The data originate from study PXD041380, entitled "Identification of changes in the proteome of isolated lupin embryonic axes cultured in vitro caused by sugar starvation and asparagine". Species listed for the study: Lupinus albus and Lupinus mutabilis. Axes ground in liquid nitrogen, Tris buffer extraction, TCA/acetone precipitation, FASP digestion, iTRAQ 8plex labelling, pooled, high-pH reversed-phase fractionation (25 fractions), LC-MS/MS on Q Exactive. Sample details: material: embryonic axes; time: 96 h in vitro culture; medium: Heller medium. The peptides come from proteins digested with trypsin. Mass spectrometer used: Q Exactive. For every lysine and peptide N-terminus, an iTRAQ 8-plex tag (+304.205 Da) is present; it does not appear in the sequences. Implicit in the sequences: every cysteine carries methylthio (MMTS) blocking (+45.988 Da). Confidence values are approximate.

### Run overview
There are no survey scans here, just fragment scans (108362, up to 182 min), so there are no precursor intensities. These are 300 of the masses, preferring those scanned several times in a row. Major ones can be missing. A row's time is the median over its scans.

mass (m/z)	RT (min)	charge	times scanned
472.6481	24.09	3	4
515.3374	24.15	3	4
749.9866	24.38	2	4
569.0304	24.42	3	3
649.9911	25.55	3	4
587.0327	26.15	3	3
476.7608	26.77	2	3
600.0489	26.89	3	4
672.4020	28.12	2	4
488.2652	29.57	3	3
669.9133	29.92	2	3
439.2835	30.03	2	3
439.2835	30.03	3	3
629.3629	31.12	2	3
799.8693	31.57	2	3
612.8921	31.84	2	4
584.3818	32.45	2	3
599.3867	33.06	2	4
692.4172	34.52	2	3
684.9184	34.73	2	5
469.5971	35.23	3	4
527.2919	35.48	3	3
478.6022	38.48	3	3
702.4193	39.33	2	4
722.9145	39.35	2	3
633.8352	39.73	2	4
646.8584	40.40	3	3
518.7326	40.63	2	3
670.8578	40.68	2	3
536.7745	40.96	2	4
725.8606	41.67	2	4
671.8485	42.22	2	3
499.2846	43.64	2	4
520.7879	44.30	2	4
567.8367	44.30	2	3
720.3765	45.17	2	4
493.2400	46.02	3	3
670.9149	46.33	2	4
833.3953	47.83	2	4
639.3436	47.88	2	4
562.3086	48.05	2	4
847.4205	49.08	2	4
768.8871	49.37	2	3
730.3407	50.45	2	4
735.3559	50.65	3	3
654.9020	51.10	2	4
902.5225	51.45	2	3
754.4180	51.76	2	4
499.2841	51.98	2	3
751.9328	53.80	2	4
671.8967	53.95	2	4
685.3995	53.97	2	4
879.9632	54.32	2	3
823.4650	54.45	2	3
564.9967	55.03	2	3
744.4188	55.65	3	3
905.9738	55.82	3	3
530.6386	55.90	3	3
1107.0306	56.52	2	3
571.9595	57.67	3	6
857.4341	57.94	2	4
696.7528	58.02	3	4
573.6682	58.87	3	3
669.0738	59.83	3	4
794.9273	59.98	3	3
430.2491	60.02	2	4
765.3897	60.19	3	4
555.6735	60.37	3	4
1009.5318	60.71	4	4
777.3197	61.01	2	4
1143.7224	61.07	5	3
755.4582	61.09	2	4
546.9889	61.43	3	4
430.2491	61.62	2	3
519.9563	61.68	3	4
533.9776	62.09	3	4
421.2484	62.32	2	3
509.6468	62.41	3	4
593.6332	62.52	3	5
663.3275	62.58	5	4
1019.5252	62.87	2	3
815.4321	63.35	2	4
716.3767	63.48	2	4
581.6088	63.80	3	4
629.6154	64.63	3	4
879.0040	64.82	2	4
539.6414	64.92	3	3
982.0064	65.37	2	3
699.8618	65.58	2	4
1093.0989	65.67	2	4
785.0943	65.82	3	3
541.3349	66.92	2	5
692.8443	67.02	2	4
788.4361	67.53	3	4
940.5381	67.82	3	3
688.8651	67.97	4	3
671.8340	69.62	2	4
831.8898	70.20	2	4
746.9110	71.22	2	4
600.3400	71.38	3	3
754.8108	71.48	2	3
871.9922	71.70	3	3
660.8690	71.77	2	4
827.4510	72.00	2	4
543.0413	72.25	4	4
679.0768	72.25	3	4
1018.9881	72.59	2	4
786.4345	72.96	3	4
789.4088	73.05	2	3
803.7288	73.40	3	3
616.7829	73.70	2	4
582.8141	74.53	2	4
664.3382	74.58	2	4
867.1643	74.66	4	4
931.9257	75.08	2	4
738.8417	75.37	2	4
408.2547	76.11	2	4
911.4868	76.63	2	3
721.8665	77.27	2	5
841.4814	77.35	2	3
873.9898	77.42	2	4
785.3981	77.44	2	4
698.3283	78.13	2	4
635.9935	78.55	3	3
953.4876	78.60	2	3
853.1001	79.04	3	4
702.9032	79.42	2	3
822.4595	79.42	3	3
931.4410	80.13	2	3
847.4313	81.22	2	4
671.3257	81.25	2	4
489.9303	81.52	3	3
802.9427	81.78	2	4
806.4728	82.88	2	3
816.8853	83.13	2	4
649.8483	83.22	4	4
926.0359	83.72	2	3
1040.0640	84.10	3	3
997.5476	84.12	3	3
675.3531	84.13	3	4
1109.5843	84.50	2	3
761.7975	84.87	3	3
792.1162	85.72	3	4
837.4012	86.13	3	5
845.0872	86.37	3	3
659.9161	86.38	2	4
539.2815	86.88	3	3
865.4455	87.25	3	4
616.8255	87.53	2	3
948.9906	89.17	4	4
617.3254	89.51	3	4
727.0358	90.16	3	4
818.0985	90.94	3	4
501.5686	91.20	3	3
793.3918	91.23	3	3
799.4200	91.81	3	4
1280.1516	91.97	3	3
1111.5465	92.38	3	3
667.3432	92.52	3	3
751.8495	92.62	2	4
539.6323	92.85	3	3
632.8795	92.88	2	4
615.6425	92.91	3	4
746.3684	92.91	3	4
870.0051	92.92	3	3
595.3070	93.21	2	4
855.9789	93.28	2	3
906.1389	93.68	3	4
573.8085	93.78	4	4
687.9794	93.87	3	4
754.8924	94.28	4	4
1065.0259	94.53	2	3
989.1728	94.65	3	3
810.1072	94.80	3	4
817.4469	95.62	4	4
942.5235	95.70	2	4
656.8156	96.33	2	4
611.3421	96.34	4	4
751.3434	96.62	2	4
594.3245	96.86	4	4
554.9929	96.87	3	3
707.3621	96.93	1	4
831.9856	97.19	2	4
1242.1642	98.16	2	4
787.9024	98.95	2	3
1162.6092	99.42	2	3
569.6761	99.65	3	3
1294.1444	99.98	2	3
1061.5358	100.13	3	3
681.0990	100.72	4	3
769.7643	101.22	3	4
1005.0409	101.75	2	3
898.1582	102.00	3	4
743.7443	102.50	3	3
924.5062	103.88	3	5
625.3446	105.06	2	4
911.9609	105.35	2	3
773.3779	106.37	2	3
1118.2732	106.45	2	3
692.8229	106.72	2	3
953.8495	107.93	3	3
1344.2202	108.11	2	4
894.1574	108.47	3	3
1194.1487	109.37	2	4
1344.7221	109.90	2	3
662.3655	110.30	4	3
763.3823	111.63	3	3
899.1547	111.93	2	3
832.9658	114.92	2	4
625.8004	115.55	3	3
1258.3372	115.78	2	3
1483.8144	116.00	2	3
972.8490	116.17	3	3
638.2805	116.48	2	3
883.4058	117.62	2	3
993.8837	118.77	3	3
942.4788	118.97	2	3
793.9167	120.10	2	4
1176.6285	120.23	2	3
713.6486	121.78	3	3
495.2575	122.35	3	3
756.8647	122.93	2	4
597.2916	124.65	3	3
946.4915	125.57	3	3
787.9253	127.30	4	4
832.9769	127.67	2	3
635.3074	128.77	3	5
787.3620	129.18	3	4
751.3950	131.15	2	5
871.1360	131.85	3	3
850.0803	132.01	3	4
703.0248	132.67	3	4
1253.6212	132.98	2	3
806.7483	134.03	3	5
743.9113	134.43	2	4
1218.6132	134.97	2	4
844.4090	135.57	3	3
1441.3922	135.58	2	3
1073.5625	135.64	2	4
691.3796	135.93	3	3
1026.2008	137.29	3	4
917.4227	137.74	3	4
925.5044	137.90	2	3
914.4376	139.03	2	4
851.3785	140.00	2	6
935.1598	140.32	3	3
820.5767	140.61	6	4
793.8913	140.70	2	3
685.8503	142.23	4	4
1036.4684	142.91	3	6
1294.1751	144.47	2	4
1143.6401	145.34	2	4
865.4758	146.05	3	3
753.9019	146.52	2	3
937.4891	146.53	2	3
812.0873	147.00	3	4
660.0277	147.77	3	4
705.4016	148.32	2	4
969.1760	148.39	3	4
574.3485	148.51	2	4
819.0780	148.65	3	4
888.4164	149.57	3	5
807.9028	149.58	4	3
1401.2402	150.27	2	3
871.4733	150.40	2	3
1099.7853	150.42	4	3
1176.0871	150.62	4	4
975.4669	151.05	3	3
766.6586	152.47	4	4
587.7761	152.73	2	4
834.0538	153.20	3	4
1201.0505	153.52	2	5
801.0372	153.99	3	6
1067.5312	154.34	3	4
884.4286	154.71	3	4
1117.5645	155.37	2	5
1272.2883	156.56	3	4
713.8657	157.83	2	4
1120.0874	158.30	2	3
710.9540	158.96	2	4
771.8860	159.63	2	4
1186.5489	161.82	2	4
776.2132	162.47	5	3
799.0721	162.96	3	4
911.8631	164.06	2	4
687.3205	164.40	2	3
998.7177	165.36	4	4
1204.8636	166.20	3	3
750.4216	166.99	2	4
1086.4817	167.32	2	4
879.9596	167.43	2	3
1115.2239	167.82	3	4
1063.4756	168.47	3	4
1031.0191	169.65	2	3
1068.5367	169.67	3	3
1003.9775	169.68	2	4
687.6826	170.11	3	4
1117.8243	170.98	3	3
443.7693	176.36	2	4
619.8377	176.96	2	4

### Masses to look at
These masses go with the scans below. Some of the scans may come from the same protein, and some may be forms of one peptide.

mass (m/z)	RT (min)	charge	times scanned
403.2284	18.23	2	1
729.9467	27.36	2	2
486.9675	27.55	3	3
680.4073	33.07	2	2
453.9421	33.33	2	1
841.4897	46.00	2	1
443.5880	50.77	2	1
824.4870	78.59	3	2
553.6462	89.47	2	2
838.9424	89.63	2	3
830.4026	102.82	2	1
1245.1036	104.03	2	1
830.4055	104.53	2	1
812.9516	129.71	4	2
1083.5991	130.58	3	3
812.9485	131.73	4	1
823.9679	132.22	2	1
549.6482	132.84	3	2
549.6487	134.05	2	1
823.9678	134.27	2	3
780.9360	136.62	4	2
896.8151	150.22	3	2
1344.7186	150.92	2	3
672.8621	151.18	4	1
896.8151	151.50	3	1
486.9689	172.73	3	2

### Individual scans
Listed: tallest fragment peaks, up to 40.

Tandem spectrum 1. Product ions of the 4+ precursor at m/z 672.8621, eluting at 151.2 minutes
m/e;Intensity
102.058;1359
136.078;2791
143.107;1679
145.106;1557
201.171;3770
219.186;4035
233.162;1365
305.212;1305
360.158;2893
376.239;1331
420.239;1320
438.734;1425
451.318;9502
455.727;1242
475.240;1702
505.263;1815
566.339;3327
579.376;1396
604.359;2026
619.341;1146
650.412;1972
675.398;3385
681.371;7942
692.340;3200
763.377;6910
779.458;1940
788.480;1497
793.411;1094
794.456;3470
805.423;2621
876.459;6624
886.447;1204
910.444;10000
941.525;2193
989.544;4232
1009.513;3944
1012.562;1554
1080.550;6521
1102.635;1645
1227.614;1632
First choice: EEELALLYADPFDVEAQK (prob. 99%)
Protein: Putative DNA damage-inducible protein (Lalb_Chr15g0082461, A0A6A5PC59, Lupinus albus)
Interpreted peaks: 451.318 is y1+, 579.376 is y2+, 650.412 is y3+, 779.458 is y4+, 619.341 is y8++, 692.340 is b3+, 805.423 is b4+, 876.459 is b5+, 989.544 is b6+, 1102.635 is b7+, 360.158 is internal DPF, 305.212 is whole tag

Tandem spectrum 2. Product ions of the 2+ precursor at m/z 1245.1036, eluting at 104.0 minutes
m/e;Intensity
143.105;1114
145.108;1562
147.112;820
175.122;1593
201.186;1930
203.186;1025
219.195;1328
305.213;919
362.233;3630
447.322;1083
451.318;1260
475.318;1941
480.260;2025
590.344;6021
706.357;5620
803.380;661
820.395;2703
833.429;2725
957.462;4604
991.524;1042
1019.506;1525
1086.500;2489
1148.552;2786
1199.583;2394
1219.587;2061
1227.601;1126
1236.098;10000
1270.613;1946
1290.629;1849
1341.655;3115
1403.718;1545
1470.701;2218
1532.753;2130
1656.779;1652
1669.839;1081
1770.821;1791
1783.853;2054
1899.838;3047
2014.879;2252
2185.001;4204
First choice: GIDENWEAALEHNP(ox)EAFAR (prob. 35%)
Protein: Putative DNA damage-inducible protein (Lalb_Chr15g0082461, A0A6A5PC59, Lupinus albus), if the peptide is right
Interpreted peaks: 175.122 is y1+, 706.357 is y6+, 820.395 is y7+, 957.462 is y8+, 1086.500 is y9+, 1199.583 is y10+, 1270.613 is y11+, 1341.655 is y12+, 1470.701 is y13+, 1656.779 is y14+, 1770.821 is y15+, 1899.838 is y16+, 2014.879 is y17+, 362.233 is b1+, 475.318 is b2+, 590.344 is b3+, 833.429 is b5+, 1019.506 is b6+, 1148.552 is b7+, 1219.587 is b8+, 1290.629 is b9+, 1403.718 is b10+, 1532.753 is b11+, 1783.853 is b13+, 803.380 is y7-NH3+, 447.322 is a2+, 1236.098 is precursor-H2O++, 305.213 is whole tag

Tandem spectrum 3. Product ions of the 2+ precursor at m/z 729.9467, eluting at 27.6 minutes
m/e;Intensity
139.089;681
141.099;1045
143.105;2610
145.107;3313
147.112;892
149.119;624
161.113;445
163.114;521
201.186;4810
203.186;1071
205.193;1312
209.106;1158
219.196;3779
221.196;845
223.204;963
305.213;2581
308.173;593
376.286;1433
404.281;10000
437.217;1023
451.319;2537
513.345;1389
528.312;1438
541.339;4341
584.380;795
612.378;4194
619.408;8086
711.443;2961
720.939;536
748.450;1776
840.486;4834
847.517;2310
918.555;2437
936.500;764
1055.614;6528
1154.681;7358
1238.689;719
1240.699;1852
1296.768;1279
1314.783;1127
First choice: VHAVEPAK (prob. 99%)
Protein: Putative eugenol synthase (Lalb_Chr08g0245911, A0A6A5MAA6, Lupinus albus)
Interpreted peaks: 451.319 is y1+, 619.408 is y3+, 748.450 is y4+, 847.517 is y5+, 918.555 is y6+, 1055.614 is y7+, 528.312 is y7++, 404.281 is b1+, 541.339 is b2+, 612.378 is b3+, 711.443 is b4+, 840.486 is b5+, 376.286 is a1+, 513.345 is a2+, 584.380 is a3+, 720.939 is precursor-H2O++, 308.173 is internal HAV, 437.217 is internal HAVE, 305.213 is whole tag

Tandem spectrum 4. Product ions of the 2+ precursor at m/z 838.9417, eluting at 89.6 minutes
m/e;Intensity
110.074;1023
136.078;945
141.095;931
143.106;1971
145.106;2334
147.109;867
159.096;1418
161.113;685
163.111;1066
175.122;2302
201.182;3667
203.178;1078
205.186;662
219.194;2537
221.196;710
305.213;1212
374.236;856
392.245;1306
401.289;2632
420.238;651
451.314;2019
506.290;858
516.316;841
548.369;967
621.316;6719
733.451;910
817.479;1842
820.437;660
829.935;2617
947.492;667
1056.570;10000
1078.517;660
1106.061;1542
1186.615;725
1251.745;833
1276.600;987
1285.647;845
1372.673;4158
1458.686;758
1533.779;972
First choice: SNDPNSLEDILR (prob. 99%)
Protein: H(+)-transporting two-sector ATPase (Lalb_Chr00c24g0406701, A0A6A4N9N8, Lupinus albus)
Interpreted peaks: 175.122 is y1+, 401.289 is y3+, 516.316 is y4+, 1056.570 is y9+, 1285.647 is y11+, 392.245 is b1+, 506.290 is b2+, 621.316 is b3+, 1276.600 is b9+, 1372.673 is b10-NH3+, 829.935 is precursor-H2O++, 305.213 is whole tag

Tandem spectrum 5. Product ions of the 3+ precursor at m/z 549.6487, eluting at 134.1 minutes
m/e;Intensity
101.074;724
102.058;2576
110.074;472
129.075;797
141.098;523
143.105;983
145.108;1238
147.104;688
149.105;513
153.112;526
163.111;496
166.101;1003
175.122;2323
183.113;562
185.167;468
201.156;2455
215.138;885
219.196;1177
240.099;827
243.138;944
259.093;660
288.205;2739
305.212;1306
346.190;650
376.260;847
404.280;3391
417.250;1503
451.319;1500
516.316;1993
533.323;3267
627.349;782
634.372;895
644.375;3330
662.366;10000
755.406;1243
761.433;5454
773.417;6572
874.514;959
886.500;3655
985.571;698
First choice: VEEVIEQVEIR (prob. 99%)
Protein: La protein 1 (LLUT_LOCUS28350, A0AAV1Y005, Lupinus luteus)
Interpreted peaks: 175.122 is y1+, 288.205 is y2+, 417.250 is y3+, 516.316 is y4+, 644.375 is y5+, 773.417 is y6+, 886.500 is y7+, 985.571 is y8+, 404.280 is b1+, 533.323 is b2+, 662.366 is b3+, 761.433 is b4+, 874.514 is b5+, 627.349 is y5-NH3+, 755.406 is y6-H2O+, 634.372 is a3+, 259.093 is internal EE, 305.212 is whole tag

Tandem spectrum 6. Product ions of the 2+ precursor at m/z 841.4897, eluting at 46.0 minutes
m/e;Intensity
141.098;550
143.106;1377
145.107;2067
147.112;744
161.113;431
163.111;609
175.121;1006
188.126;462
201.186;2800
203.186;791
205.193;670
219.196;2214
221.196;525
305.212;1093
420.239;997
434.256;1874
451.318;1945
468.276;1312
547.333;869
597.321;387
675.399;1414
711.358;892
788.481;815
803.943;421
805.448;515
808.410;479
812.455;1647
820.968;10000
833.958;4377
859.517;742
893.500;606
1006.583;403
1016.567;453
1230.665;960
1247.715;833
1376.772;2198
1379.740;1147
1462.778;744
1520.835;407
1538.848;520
First choice: ELQLAQQDK as its M+1 isotope (prob. 99%)
Protein: Heat shock 70 kDa protein 16-like (LLUT_LOCUS10816, A0AAV1WK57, Lupinus luteus)
Interpreted peaks: 451.318 is y1+, 893.500 is y5+, 1006.583 is y6+, 1247.715 is y8+, 434.256 is b1+, 675.399 is b3+, 788.481 is b4+, 859.517 is b5+, 1230.665 is b8+, 305.212 is whole tag

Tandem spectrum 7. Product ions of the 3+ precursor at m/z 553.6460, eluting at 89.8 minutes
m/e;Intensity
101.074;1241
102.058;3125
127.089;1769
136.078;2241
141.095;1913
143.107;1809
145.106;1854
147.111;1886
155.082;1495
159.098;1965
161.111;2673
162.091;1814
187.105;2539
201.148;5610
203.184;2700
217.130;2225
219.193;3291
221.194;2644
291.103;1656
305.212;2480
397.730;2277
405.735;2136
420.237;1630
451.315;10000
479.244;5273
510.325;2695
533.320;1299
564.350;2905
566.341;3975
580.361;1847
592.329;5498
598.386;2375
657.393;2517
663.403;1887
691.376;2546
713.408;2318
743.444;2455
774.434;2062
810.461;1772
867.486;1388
First choice: TIGDTGVMEK (prob. 60%)
Protein: Putative mitochondrial carrier protein (Lalb_Chr19g0129511, A0A6A5NNN0, Lupinus albus), if the peptide is right
Interpreted peaks: 451.315 is y1+, 580.361 is y2+, 810.461 is y4+, 405.735 is y4++, 867.486 is y5+, 774.434 is b5-H2O+, 305.212 is whole tag

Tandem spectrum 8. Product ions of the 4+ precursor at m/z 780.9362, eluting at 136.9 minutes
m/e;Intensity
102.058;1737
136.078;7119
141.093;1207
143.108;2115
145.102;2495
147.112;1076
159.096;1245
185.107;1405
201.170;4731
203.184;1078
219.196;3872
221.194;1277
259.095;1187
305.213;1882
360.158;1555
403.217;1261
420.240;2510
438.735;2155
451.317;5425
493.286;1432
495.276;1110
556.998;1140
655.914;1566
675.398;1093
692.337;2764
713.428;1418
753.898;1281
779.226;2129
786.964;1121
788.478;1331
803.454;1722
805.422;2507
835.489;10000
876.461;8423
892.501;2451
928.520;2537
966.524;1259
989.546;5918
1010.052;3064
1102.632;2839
Compared with scan 1, the neutral mass is about 432.30 Da heavier. The peaks in common include scan 1's b3+, b4+, b5+, b6+, b7+ and y1+. Moved by the same mass, divided by the ion's charge: that scan's y8++ to 835.489 (y9++ here).
First choice: EEELALLYADPFDVEAQKK (prob. 99%)
Protein: Putative DNA damage-inducible protein (Lalb_Chr15g0082461, A0A6A5PC59, Lupinus albus)
Interpreted peaks: 451.317 is y1+, 655.914 is y6++, 713.428 is y7++, 786.964 is y8++, 835.489 is y9++, 928.520 is y11++, 1010.052 is y12++, 692.337 is b3+, 805.422 is b4+, 876.461 is b5+, 989.546 is b6+, 1102.632 is b7+, 360.158 is internal DPF, 305.213 is whole tag

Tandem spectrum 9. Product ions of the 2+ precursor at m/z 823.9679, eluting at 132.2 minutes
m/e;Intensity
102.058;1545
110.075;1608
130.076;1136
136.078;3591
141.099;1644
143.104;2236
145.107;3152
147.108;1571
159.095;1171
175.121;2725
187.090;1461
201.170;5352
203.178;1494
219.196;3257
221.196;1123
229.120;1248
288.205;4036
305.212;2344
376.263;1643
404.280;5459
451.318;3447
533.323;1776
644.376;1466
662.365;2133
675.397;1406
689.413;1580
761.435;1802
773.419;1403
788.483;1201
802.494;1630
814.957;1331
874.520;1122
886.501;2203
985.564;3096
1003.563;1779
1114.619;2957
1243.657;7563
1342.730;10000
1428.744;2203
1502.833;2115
The same neutral mass as scan 5, at another charge, but 2 min earlier. Shared peaks include scan 5's b4+, b5+, y1+, y2+, y5+, y6+, y7+ and y8+.
First choice: VEEVIEQVEIR (prob. 99%)
Protein: La protein 1 (LLUT_LOCUS28350, A0AAV1Y005, Lupinus luteus)
Interpreted peaks: 175.121 is y1+, 288.205 is y2+, 644.376 is y5+, 773.419 is y6+, 886.501 is y7+, 985.564 is y8+, 1114.619 is y9+, 1243.657 is y10+, 404.280 is b1+, 533.323 is b2+, 662.365 is b3+, 761.435 is b4+, 874.520 is b5+, 1003.563 is b6+, 1342.730 is b9-NH3+, 814.957 is precursor-H2O++, 229.120 is internal EV, 305.212 is whole tag

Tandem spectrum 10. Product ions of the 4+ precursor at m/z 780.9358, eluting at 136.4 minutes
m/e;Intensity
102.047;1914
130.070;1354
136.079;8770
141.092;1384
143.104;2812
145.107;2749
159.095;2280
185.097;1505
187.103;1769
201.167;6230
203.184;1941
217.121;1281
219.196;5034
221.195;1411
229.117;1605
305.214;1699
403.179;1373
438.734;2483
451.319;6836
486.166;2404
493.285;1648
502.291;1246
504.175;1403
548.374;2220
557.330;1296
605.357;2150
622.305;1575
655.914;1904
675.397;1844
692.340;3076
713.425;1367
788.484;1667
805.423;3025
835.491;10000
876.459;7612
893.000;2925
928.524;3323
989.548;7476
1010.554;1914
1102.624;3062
Same precursor as scan 8. Recurring here: that scan's b5+, b6+, b7+, y1+, y6++, y7++, y9++ and y11++.
First choice: EEELALLYADPFDVEAQKK (prob. 99%)
Protein: Putative DNA damage-inducible protein (Lalb_Chr15g0082461, A0A6A5PC59, Lupinus albus)
Interpreted peaks: 451.319 is y1+, 655.914 is y6++, 713.425 is y7++, 835.491 is y9++, 557.330 is y9+++, 893.000 is y10++, 928.524 is y11++, 692.340 is b3+, 805.423 is b4+, 876.459 is b5+, 989.548 is b6+, 1102.624 is b7+, 229.117 is internal VE, 305.214 is whole tag

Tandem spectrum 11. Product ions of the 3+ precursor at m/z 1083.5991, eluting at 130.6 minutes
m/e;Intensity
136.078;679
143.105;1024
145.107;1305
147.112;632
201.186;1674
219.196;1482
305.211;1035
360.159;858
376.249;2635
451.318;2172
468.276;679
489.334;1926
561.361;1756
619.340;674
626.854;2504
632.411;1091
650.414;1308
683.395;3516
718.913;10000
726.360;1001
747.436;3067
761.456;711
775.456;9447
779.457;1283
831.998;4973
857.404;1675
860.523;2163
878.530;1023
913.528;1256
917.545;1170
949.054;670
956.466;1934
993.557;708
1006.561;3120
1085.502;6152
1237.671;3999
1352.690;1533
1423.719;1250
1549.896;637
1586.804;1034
Relative to scan 1, this peptide measures about 560.36 Da heavier. Shared peaks include that scan's y1+, y3+, y4+ and y8++. Shifted by that mass: scan 1's b6+ to 1549.896 (b8+ here).
First choice: QKEEELALLYADPFDVEAQK (prob. 99%)
Protein: Putative DNA damage-inducible protein (Lalb_Chr15g0082461, A0A6A5PC59, Lupinus albus)
Interpreted peaks: 451.318 is y1+, 650.414 is y3+, 779.457 is y4+, 878.530 is y5+, 993.557 is y6+, 1237.671 is y8+, 619.340 is y8++, 1352.690 is y9+, 1586.804 is y11+, 626.854 is b5++, 683.395 is b6++, 718.913 is b7++, 1549.896 is b8+, 775.456 is b8++, 831.998 is b9++, 913.528 is b10++, 949.054 is b11++, 1006.561 is b12++, 305.211 is whole tag

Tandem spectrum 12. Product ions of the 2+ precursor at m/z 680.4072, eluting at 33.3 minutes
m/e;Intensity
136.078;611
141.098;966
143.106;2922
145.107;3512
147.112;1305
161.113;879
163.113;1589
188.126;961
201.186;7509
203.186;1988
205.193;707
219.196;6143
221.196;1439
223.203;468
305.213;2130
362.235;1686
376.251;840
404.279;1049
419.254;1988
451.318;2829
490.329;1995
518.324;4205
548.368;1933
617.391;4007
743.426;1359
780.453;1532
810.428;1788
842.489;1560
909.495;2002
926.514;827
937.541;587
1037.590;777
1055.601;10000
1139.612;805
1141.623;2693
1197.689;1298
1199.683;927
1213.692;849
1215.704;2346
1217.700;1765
First choice: GGVVYEK (prob. 99%)
Protein: Aldose 1-epimerase (LLUT_LOCUS33644, A0AAV1YEY9, Lupinus luteus)
Interpreted peaks: 451.318 is y1+, 743.426 is y3+, 842.489 is y4+, 362.235 is b1+, 419.254 is b2+, 518.324 is b3+, 617.391 is b4+, 780.453 is b5+, 909.495 is b6+, 490.329 is a3+, 136.078 is imm Y, 305.213 is whole tag

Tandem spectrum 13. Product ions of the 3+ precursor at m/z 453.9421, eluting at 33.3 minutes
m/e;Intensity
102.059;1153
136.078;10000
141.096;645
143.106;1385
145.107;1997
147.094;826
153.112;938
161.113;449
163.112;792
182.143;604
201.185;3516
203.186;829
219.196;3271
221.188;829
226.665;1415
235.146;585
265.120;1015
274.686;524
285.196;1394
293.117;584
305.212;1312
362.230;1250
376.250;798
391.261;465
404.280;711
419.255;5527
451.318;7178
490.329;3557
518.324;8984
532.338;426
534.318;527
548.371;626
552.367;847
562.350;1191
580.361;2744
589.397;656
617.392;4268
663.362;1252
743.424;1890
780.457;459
The same neutral mass as scan 12, in a different charge state and at about the same time. Recurring here: scan 12's b1+, b2+, b3+, b4+, b5+, y1+ and y3+.
First choice: GGVVYEK (prob. 99%)
Protein: Aldose 1-epimerase (LLUT_LOCUS33644, A0AAV1YEY9, Lupinus luteus)
Interpreted peaks: 451.318 is y1+, 580.361 is y2+, 743.424 is y3+, 362.230 is b1+, 419.255 is b2+, 518.324 is b3+, 617.392 is b4+, 780.457 is b5+, 562.350 is y2-H2O+, 391.261 is a2+, 490.329 is a3+, 589.397 is a4+, 136.078 is imm Y, 305.212 is whole tag

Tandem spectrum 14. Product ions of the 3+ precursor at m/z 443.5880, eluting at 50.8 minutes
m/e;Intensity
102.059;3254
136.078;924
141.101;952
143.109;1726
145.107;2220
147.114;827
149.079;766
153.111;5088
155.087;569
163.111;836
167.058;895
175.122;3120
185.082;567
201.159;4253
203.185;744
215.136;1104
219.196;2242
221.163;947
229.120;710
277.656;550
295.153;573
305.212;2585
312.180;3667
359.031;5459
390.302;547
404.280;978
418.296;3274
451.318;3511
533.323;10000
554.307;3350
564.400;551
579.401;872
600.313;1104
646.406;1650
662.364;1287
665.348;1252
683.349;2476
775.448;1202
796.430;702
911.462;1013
First choice: IDLELEHR (prob. 99%)
Protein: Putative plant specific eukaryotic initiation factor 4B (Lalb_Chr07g0185411, A0A6A4Q9P5, Lupinus albus)
Interpreted peaks: 175.122 is y1+, 312.180 is y2+, 554.307 is y4+, 277.656 is y4++, 683.349 is y5+, 796.430 is y6+, 911.462 is y7+, 418.296 is b1+, 533.323 is b2+, 646.406 is b3+, 775.448 is b4+, 295.153 is y2-NH3+, 665.348 is y5-H2O+, 390.302 is a1+, 229.120 is internal DL, 305.212 is whole tag

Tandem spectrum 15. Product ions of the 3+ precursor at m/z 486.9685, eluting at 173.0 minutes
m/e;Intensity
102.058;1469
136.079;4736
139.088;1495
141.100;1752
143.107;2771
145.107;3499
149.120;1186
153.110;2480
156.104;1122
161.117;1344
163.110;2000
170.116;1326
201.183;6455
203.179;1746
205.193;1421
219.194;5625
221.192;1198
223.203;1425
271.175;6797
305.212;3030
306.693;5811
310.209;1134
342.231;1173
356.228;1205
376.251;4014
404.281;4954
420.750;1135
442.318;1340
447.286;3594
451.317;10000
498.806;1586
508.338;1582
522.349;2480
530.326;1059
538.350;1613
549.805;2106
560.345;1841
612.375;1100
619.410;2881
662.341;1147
Same neutral mass as scan 3, in a different charge state, but 145 min later. The peaks in common include scan 3's b1+, b3+, y1+ and y3+.
First choice: VHAVEPAK (prob. 99%)
Protein: Putative eugenol synthase (Lalb_Chr08g0245911, A0A6A5MAA6, Lupinus albus)
Interpreted peaks: 451.317 is y1+, 522.349 is y2+, 619.410 is y3+, 310.209 is y3++, 404.281 is b1+, 271.175 is b2++, 612.375 is b3+, 306.693 is b3++, 356.228 is b4++, 420.750 is b5++, 305.212 is whole tag

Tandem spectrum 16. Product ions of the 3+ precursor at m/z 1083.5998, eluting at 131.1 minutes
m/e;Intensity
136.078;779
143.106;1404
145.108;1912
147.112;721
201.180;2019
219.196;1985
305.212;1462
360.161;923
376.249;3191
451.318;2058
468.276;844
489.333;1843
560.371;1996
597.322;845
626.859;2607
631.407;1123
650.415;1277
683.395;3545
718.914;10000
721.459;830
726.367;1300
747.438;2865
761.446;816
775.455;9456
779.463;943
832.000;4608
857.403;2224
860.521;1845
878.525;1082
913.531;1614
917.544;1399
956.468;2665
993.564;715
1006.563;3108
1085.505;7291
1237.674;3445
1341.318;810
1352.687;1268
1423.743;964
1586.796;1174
The same precursor as scan 11. The peaks in common include that scan's b10++, b12++, y1+, y3+, y4+, y5+, y8+ and y11+.
First choice: QKEEELALLYADPFDVEAQK (prob. 99%)
Protein: Putative DNA damage-inducible protein (Lalb_Chr15g0082461, A0A6A5PC59, Lupinus albus)
Interpreted peaks: 451.318 is y1+, 650.415 is y3+, 779.463 is y4+, 878.525 is y5+, 1237.674 is y8+, 1423.743 is y10+, 1586.796 is y11+, 626.859 is b5++, 683.395 is b6++, 718.914 is b7++, 775.455 is b8++, 832.000 is b9++, 913.531 is b10++, 1006.563 is b12++, 761.446 is y4-H2O+, 860.521 is y5-H2O+, 136.078 is imm Y, 305.212 is whole tag

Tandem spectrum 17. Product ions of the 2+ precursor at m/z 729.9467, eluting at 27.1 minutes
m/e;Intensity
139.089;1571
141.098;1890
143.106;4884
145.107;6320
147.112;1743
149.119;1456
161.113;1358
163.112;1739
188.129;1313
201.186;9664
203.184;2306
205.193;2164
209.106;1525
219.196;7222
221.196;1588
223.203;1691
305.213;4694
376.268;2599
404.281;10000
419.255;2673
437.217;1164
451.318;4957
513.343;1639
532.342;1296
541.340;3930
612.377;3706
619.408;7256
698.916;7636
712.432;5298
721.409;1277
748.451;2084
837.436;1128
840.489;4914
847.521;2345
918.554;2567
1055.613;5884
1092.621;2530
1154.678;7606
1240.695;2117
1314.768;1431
The same precursor as scan 3. Recurring here: scan 3's b3+, b5+, y1+, y3+, y4+, y5+, y6+ and y7+.
First choice: VHAVEPAK (prob. 99%)
Protein: Putative eugenol synthase (Lalb_Chr08g0245911, A0A6A5MAA6, Lupinus albus)
Interpreted peaks: 451.318 is y1+, 619.408 is y3+, 748.451 is y4+, 847.521 is y5+, 918.554 is y6+, 1055.613 is y7+, 404.281 is b1+, 541.340 is b2+, 612.377 is b3+, 840.489 is b5+, 513.343 is a2+, 437.217 is internal HAVE, 305.213 is whole tag

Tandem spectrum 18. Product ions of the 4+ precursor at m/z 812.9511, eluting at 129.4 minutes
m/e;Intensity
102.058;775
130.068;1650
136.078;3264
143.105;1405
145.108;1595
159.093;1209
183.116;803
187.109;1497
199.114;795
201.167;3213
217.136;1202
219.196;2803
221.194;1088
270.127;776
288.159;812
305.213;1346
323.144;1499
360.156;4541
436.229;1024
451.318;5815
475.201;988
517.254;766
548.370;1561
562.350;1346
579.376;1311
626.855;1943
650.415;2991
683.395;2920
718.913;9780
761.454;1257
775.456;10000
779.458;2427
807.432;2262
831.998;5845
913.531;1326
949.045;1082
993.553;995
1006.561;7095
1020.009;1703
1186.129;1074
The same neutral mass as scan 11, in a different charge state. Shared peaks include scan 11's b9++, b10++, b11++, b12++, y1+, y3+, y4+ and y6+.
First choice: QKEEELALLYADPFDVEAQK (prob. 99%)
Protein: Putative DNA damage-inducible protein (Lalb_Chr15g0082461, A0A6A5PC59, Lupinus albus)
Interpreted peaks: 451.318 is y1+, 579.376 is y2+, 650.415 is y3+, 779.458 is y4+, 993.553 is y6+, 626.855 is b5++, 683.395 is b6++, 718.913 is b7++, 775.456 is b8++, 831.998 is b9++, 913.531 is b10++, 949.045 is b11++, 1006.561 is b12++, 1186.129 is b15++, 562.350 is y2-NH3+, 360.156 is internal DPF, 305.213 is whole tag

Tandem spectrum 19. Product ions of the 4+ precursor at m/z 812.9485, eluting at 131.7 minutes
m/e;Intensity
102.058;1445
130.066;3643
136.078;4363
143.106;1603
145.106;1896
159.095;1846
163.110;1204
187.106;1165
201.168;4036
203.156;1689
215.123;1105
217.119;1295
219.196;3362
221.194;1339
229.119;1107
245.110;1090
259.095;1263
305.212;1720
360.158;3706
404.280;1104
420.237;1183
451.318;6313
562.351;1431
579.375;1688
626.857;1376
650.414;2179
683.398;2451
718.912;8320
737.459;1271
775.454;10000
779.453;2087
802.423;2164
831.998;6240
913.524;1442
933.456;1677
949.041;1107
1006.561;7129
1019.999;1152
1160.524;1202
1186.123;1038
Same precursor as scan 18, but 2 min later. Recurring here: scan 18's b10++, b11++, b12++, b15++, y1+, y2+, y3+ and y4+.
First choice: QKEEELALLYADPFDVEAQK (prob. 99%)
Protein: Putative DNA damage-inducible protein (Lalb_Chr15g0082461, A0A6A5PC59, Lupinus albus)
Interpreted peaks: 451.318 is y1+, 579.375 is y2+, 650.414 is y3+, 779.453 is y4+, 626.857 is b5++, 683.398 is b6++, 718.912 is b7++, 775.454 is b8++, 831.998 is b9++, 913.524 is b10++, 949.041 is b11++, 1006.561 is b12++, 1186.123 is b15++, 562.351 is y2-NH3+, 229.119 is internal VE, 136.078 is imm Y, 305.212 is whole tag

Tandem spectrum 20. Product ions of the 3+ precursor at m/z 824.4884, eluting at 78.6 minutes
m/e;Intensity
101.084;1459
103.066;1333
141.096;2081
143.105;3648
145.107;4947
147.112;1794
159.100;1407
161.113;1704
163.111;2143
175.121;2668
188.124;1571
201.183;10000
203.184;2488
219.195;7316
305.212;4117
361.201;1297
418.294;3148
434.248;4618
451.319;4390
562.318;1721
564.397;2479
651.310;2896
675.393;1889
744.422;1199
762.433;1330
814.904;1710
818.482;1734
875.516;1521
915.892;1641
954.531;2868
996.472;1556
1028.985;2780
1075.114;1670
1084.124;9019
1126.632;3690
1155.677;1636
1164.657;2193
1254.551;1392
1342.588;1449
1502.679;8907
First choice: EQLSILNEKEDIK (prob. 99%)
Protein: Phosphoacetylglucosamine mutase (Lalb_Chr16g0379231, A0A6A4PC89, Lupinus albus)
Interpreted peaks: 451.319 is y1+, 564.397 is y2+, 434.248 is b1+, 562.318 is b2+, 675.393 is b3+, 762.433 is b4+, 875.516 is b5+, 954.531 is b11++, 744.422 is b4-H2O+, 818.482 is precursor-H2O+++, 305.212 is whole tag

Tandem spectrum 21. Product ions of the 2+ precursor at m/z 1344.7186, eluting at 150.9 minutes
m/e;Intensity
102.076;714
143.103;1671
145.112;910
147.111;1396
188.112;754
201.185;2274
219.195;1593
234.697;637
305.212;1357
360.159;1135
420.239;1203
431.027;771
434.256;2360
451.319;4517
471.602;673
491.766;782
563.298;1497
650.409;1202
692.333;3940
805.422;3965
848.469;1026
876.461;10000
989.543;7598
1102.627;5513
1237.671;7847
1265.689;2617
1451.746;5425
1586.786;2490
The same neutral mass as scan 1, in a different charge state and at about the same time. Shared peaks include that scan's b3+, b4+, b5+, b6+, b7+, y1+ and y3+.
First choice: EEELALLYADPFDVEAQK (prob. 99%)
Protein: Putative DNA damage-inducible protein (Lalb_Chr15g0082461, A0A6A5PC59, Lupinus albus)
Interpreted peaks: 451.319 is y1+, 650.409 is y3+, 1237.671 is y8+, 1586.786 is y11+, 434.256 is b1+, 563.298 is b2+, 692.333 is b3+, 805.422 is b4+, 876.461 is b5+, 989.543 is b6+, 1102.627 is b7+, 1265.689 is b8+, 1451.746 is b10+, 848.469 is a5+, 305.212 is whole tag

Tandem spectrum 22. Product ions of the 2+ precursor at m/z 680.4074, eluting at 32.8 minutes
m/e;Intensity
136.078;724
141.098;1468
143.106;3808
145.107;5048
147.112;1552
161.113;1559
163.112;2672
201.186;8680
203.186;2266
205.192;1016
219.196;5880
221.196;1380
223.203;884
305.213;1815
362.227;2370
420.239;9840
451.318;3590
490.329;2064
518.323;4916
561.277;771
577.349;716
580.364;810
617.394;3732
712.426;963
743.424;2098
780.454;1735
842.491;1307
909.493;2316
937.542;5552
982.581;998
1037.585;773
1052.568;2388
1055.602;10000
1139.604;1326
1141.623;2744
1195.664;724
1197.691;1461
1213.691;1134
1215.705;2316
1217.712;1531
The same precursor as scan 12. Shared peaks include that scan's b3+, b4+, b5+, b6+, y1+, y3+ and y4+.
First choice: GGVVYEK (prob. 99%)
Protein: Aldose 1-epimerase (LLUT_LOCUS33644, A0AAV1YEY9, Lupinus luteus)
Interpreted peaks: 451.318 is y1+, 580.364 is y2+, 743.424 is y3+, 842.491 is y4+, 518.323 is b3+, 617.394 is b4+, 780.454 is b5+, 909.493 is b6+, 490.329 is a3+, 136.078 is imm Y, 305.213 is whole tag

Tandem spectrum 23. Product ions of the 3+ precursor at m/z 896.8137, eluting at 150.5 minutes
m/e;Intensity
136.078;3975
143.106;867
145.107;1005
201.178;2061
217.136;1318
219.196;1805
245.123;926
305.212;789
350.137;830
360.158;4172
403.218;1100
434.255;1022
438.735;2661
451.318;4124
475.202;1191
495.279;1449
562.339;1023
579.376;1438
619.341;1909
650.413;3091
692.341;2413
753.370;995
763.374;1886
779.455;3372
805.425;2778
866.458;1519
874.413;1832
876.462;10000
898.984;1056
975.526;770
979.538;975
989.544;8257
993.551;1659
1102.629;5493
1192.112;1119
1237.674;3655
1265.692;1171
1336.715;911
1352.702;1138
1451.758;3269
Same neutral mass as scan 1, in a different charge state. Shared peaks include scan 1's b5+, b6+, b7+, y1+, y2+, y3+, y4+ and y8++.
First choice: EEELALLYADPFDVEAQK (prob. 99%)
Protein: Putative DNA damage-inducible protein (Lalb_Chr15g0082461, A0A6A5PC59, Lupinus albus)
Interpreted peaks: 451.318 is y1+, 579.376 is y2+, 650.413 is y3+, 779.455 is y4+, 993.551 is y6+, 1237.674 is y8+, 619.341 is y8++, 1352.702 is y9+, 434.255 is b1+, 692.341 is b3+, 805.425 is b4+, 876.462 is b5+, 989.544 is b6+, 1102.629 is b7+, 1265.692 is b8+, 1451.758 is b10+, 350.137 is internal YAD, 360.158 is internal DPF, 136.078 is imm Y, 305.212 is whole tag

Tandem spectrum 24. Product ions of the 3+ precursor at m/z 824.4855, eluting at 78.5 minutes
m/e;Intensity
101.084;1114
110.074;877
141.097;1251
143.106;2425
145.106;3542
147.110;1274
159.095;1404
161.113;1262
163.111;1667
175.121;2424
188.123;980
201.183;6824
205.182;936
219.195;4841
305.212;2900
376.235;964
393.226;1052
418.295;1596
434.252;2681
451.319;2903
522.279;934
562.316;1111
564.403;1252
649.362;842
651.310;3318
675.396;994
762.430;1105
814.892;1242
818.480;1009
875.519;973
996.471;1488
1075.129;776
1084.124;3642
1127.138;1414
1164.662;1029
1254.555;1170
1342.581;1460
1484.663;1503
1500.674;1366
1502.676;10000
The same precursor as scan 20 and at about the same time. Recurring here: that scan's b1+, b2+, b3+, b4+, b5+, y1+ and y2+.
First choice: EQLSILNEKEDIK (prob. 99%)
Protein: Phosphoacetylglucosamine mutase (Lalb_Chr16g0379231, A0A6A4PC89, Lupinus albus)
Interpreted peaks: 451.319 is y1+, 564.403 is y2+, 434.252 is b1+, 562.316 is b2+, 675.396 is b3+, 762.430 is b4+, 875.519 is b5+, 818.480 is precursor-H2O+++, 305.212 is whole tag
Probably mixed in: SAWMTDEEFAR, charge 2, m/z 823.89; its peaks: 393.226 is y3+, 649.362 is b3+, 651.310 is y5+, 996.471 is b6+, 1254.555 is b8+

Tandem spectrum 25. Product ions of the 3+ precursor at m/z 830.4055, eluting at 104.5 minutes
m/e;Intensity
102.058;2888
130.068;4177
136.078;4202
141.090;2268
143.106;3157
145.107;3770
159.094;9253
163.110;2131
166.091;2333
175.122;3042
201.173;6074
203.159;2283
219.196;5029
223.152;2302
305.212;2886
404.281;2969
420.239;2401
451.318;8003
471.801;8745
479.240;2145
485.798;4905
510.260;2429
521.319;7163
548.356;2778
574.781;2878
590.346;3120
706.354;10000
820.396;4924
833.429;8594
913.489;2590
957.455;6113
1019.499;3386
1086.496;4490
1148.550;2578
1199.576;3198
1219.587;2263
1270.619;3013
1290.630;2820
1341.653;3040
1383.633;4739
First choice: GIDENWEAALEHNP(ox)EAFAR (prob. 70%)
Protein: Putative DNA damage-inducible protein (Lalb_Chr15g0082461, A0A6A5PC59, Lupinus albus), if the peptide is right
Interpreted peaks: 175.122 is y1+, 706.354 is y6+, 820.396 is y7+, 957.455 is y8+, 1086.496 is y9+, 1199.576 is y10+, 1270.619 is y11+, 1341.653 is y12+, 590.346 is b3+, 833.429 is b5+, 1019.499 is b6+, 1148.550 is b7+, 1219.587 is b8+, 1290.630 is b9+, 159.094 is imm W, 305.212 is whole tag

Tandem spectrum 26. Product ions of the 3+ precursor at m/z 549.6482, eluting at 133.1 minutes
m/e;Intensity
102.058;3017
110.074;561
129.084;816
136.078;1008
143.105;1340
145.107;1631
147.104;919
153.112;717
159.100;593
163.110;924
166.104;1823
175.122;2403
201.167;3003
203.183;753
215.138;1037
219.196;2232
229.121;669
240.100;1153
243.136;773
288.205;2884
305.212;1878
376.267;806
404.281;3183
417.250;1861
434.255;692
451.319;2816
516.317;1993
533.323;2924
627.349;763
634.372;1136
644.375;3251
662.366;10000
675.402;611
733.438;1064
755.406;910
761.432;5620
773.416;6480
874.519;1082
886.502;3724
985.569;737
The same precursor as scan 5. Recurring here: scan 5's y1+, y2+, y3+, y4+, y5+, y6+, y7+ and y8+.
First choice: VEEVIEQVEIR (prob. 99%)
Protein: La protein 1 (LLUT_LOCUS28350, A0AAV1Y005, Lupinus luteus)
Interpreted peaks: 175.122 is y1+, 288.205 is y2+, 417.250 is y3+, 516.317 is y4+, 644.375 is y5+, 773.416 is y6+, 886.502 is y7+, 985.569 is y8+, 404.281 is b1+, 533.323 is b2+, 662.366 is b3+, 761.432 is b4+, 874.519 is b5+, 627.349 is y5-NH3+, 755.406 is y6-H2O+, 634.372 is a3+, 733.438 is a4+, 215.138 is internal IE-CO, 229.121 is internal EV, 243.136 is internal IE, 305.212 is whole tag

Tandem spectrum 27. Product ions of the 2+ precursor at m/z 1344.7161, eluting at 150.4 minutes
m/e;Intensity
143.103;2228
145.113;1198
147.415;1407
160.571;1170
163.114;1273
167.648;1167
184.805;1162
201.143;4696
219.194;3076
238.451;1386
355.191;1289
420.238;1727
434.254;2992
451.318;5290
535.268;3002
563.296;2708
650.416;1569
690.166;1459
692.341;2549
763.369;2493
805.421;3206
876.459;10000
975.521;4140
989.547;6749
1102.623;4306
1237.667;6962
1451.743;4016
The same neutral mass as scan 23, at another charge and at about the same time. Recurring here: that scan's b4+, b5+, b6+, b7+, b10+, y1+, y3+ and y8+.
First choice: EEELALLYADPFDVEAQK (prob. 99%)
Protein: Putative DNA damage-inducible protein (Lalb_Chr15g0082461, A0A6A5PC59, Lupinus albus)
Interpreted peaks: 451.318 is y1+, 650.416 is y3+, 1237.667 is y8+, 434.254 is b1+, 563.296 is b2+, 692.341 is b3+, 805.421 is b4+, 876.459 is b5+, 989.547 is b6+, 1102.623 is b7+, 1451.743 is b10+

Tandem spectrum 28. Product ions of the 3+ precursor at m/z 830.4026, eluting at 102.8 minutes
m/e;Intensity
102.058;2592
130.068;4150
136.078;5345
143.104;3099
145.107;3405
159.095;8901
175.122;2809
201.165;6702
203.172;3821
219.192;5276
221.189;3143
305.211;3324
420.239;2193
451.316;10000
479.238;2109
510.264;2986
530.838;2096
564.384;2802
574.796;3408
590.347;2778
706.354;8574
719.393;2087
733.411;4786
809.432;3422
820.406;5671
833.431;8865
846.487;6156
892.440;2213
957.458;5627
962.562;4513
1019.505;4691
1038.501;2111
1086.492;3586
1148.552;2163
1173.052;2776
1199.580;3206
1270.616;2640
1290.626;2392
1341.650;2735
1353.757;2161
First choice: GIDENWEAALEHNP(ox)EAFAR (prob. 70%)
Protein: Putative DNA damage-inducible protein (Lalb_Chr15g0082461, A0A6A5PC59, Lupinus albus), if the peptide is right
Interpreted peaks: 175.122 is y1+, 706.354 is y6+, 820.406 is y7+, 957.458 is y8+, 479.238 is y8++, 1086.492 is y9+, 1199.580 is y10+, 1270.616 is y11+, 1341.650 is y12+, 590.347 is b3+, 719.393 is b4+, 833.431 is b5+, 1019.505 is b6+, 1148.552 is b7+, 1290.626 is b9+, 892.440 is b13++, 305.211 is whole tag

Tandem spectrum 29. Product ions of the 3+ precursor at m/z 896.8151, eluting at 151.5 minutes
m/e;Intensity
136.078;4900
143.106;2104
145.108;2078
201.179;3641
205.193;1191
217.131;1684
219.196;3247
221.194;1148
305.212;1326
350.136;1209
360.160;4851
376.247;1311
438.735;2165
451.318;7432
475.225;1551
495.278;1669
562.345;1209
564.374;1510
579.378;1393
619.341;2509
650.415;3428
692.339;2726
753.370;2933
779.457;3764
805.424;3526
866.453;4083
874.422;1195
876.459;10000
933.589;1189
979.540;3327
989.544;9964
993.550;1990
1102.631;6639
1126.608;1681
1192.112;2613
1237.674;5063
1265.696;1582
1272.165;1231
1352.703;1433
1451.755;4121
The same neutral mass as scan 21, at another charge. Recurring here: scan 21's b5+, b6+, b7+, b8+, b10+, y1+, y3+ and y8+.
First choice: EEELALLYADPFDVEAQK (prob. 99%)
Protein: Putative DNA damage-inducible protein (Lalb_Chr15g0082461, A0A6A5PC59, Lupinus albus)
Interpreted peaks: 451.318 is y1+, 579.378 is y2+, 650.415 is y3+, 779.457 is y4+, 993.550 is y6+, 1237.674 is y8+, 619.341 is y8++, 1352.703 is y9+, 692.339 is b3+, 805.424 is b4+, 876.459 is b5+, 989.544 is b6+, 1102.631 is b7+, 1265.696 is b8+, 1451.755 is b10+, 562.345 is y2-NH3+, 350.136 is internal YAD, 136.078 is imm Y, 305.212 is whole tag

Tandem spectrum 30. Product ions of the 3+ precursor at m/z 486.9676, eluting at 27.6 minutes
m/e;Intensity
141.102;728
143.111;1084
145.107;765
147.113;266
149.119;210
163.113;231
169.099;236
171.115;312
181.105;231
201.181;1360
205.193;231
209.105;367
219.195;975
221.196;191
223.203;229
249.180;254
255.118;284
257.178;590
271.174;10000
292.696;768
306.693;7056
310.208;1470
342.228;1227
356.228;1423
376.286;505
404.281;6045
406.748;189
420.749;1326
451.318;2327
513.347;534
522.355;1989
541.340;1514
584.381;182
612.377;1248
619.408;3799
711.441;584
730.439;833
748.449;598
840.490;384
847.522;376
The same neutral mass as scan 3, at another charge and at about the same time. Recurring here: that scan's b2+, b3+, b4+, b5+, y1+, y3+, y4+ and y5+.
First choice: VHAVEPAK (prob. 99%)
Protein: Putative eugenol synthase (Lalb_Chr08g0245911, A0A6A5MAA6, Lupinus albus)
Interpreted peaks: 451.318 is y1+, 522.355 is y2+, 619.408 is y3+, 310.208 is y3++, 748.449 is y4+, 847.522 is y5+, 404.281 is b1+, 541.340 is b2+, 271.174 is b2++, 612.377 is b3+, 306.693 is b3++, 711.441 is b4+, 356.228 is b4++, 840.490 is b5+, 420.749 is b5++, 730.439 is y4-H2O+, 376.286 is a1+, 513.347 is a2+, 584.381 is a3+, 209.105 is internal HA

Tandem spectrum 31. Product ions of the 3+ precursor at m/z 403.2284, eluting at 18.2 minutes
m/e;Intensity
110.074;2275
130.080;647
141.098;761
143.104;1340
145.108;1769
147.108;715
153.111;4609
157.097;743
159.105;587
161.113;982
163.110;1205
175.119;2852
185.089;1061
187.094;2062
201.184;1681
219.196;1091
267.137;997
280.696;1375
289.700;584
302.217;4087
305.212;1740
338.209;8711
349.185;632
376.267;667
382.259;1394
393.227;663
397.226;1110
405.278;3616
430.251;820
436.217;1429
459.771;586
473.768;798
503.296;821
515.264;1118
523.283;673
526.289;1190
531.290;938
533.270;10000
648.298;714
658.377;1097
First choice: VRDPSSSR (prob. 99%)
Protein: Aldose 1-epimerase (LLUT_LOCUS33644, A0AAV1YEY9, Lupinus luteus)
Interpreted peaks: 175.119 is y1+, 349.185 is y3+, 436.217 is y4+, 533.270 is y5+, 267.137 is y5++, 648.298 is y6+, 280.696 is b2++, 338.209 is b3++, 430.251 is b5++, 473.768 is b6++, 515.264 is y5-H2O+, 397.226 is precursor-H2O+++, 305.212 is whole tag

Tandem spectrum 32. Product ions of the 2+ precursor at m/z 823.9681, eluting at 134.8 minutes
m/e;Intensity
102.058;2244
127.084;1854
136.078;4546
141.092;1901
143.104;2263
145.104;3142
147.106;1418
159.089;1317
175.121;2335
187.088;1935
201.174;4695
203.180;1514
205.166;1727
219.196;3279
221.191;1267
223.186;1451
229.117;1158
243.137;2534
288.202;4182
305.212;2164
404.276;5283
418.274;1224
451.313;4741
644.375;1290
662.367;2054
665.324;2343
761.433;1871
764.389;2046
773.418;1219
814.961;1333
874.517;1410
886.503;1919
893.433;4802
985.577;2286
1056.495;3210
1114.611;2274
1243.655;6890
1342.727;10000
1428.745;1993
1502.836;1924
Same precursor as scan 9, but 3 min later. The peaks in common include that scan's y1+, y2+, y5+, y6+, y7+, y8+, y9+ and y10+.
First choice: VEEVIEQVEIR (prob. 99%)
Protein: La protein 1 (LLUT_LOCUS28350, A0AAV1Y005, Lupinus luteus)
Interpreted peaks: 175.121 is y1+, 288.202 is y2+, 644.375 is y5+, 773.418 is y6+, 886.503 is y7+, 985.577 is y8+, 1114.611 is y9+, 1243.655 is y10+, 404.276 is b1+, 662.367 is b3+, 761.433 is b4+, 874.517 is b5+, 1342.727 is b9-NH3+, 814.961 is precursor-H2O++, 229.117 is internal EV, 305.212 is whole tag

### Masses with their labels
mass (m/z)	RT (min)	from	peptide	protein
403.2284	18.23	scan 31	VRDPSSSR	Aldose 1-epimerase (A0AAV1YEY9)
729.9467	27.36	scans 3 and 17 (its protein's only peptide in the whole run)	VHAVEPAK	Putative eugenol synthase (A0A6A5MAA6) (rests on one peptide)
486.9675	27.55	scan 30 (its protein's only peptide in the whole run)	VHAVEPAK	Putative eugenol synthase (A0A6A5MAA6) (rests on one peptide)
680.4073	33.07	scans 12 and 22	GGVVYEK	Aldose 1-epimerase (A0AAV1YEY9)
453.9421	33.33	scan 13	GGVVYEK	Aldose 1-epimerase (A0AAV1YEY9)
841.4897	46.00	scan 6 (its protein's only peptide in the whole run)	ELQLAQQDK as its M+1 isotope	Heat shock 70 kDa protein 16-like (A0AAV1WK57) (rests on one peptide)
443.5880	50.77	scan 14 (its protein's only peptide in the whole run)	IDLELEHR	Putative plant specific eukaryotic initiation factor 4B (A0A6A4Q9P5) (rests on one peptide)
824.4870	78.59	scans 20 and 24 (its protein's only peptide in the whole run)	EQLSILNEKEDIK	Phosphoacetylglucosamine mutase (A0A6A4PC89) (rests on one peptide)
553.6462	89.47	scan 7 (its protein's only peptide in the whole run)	TIGDTGVMEK (uncertain)	Putative mitochondrial carrier protein (A0A6A5NNN0), if the peptide is right (rests on one peptide)
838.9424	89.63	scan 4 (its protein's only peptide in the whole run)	SNDPNSLEDILR	H(+)-transporting two-sector ATPase (A0A6A4N9N8) (rests on one peptide)
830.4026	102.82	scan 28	GIDENWEAALEHNP(ox)EAFAR (uncertain)	Putative DNA damage-inducible protein (A0A6A5PC59), if the peptide is right
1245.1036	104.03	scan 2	GIDENWEAALEHNP(ox)EAFAR (only a guess)	Putative DNA damage-inducible protein (A0A6A5PC59), if the peptide is right
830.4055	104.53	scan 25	GIDENWEAALEHNP(ox)EAFAR (uncertain)	Putative DNA damage-inducible protein (A0A6A5PC59), if the peptide is right
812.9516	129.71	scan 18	QKEEELALLYADPFDVEAQK	Putative DNA damage-inducible protein (A0A6A5PC59)
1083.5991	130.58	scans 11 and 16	QKEEELALLYADPFDVEAQK	Putative DNA damage-inducible protein (A0A6A5PC59)
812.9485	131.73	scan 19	QKEEELALLYADPFDVEAQK	Putative DNA damage-inducible protein (A0A6A5PC59)
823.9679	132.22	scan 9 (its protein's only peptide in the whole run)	VEEVIEQVEIR	La protein 1 (A0AAV1Y005) (rests on one peptide)
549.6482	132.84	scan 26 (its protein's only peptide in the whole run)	VEEVIEQVEIR	La protein 1 (A0AAV1Y005) (rests on one peptide)
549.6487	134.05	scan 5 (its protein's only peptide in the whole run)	VEEVIEQVEIR	La protein 1 (A0AAV1Y005) (rests on one peptide)
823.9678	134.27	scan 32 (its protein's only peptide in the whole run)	VEEVIEQVEIR	La protein 1 (A0AAV1Y005) (rests on one peptide)
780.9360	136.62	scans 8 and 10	EEELALLYADPFDVEAQKK	Putative DNA damage-inducible protein (A0A6A5PC59)
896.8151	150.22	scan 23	EEELALLYADPFDVEAQK	Putative DNA damage-inducible protein (A0A6A5PC59)
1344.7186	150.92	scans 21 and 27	EEELALLYADPFDVEAQK	Putative DNA damage-inducible protein (A0A6A5PC59)
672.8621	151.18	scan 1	EEELALLYADPFDVEAQK	Putative DNA damage-inducible protein (A0A6A5PC59)
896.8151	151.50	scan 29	EEELALLYADPFDVEAQK	Putative DNA damage-inducible protein (A0A6A5PC59)
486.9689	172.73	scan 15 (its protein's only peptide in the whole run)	VHAVEPAK	Putative eugenol synthase (A0A6A5MAA6) (rests on one peptide)

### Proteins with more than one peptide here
- Scans 1, 8, 10, 11, 16, 18, 19, 21, 23, 27 and 29: 3 peptides of Putative DNA damage-inducible protein (Lalb_Chr15g0082461, A0A6A5PC59, Lupinus albus). These scans cover residues 149-169 of its 407 residues. Scans 2, 25 and 28 may belong here too.
- Scans 12, 13, 22 and 31: 2 peptides of Aldose 1-epimerase (LLUT_LOCUS33644, A0AAV1YEY9, Lupinus luteus). These scans cover residues 256-263 and 289-295 of its 337 residues.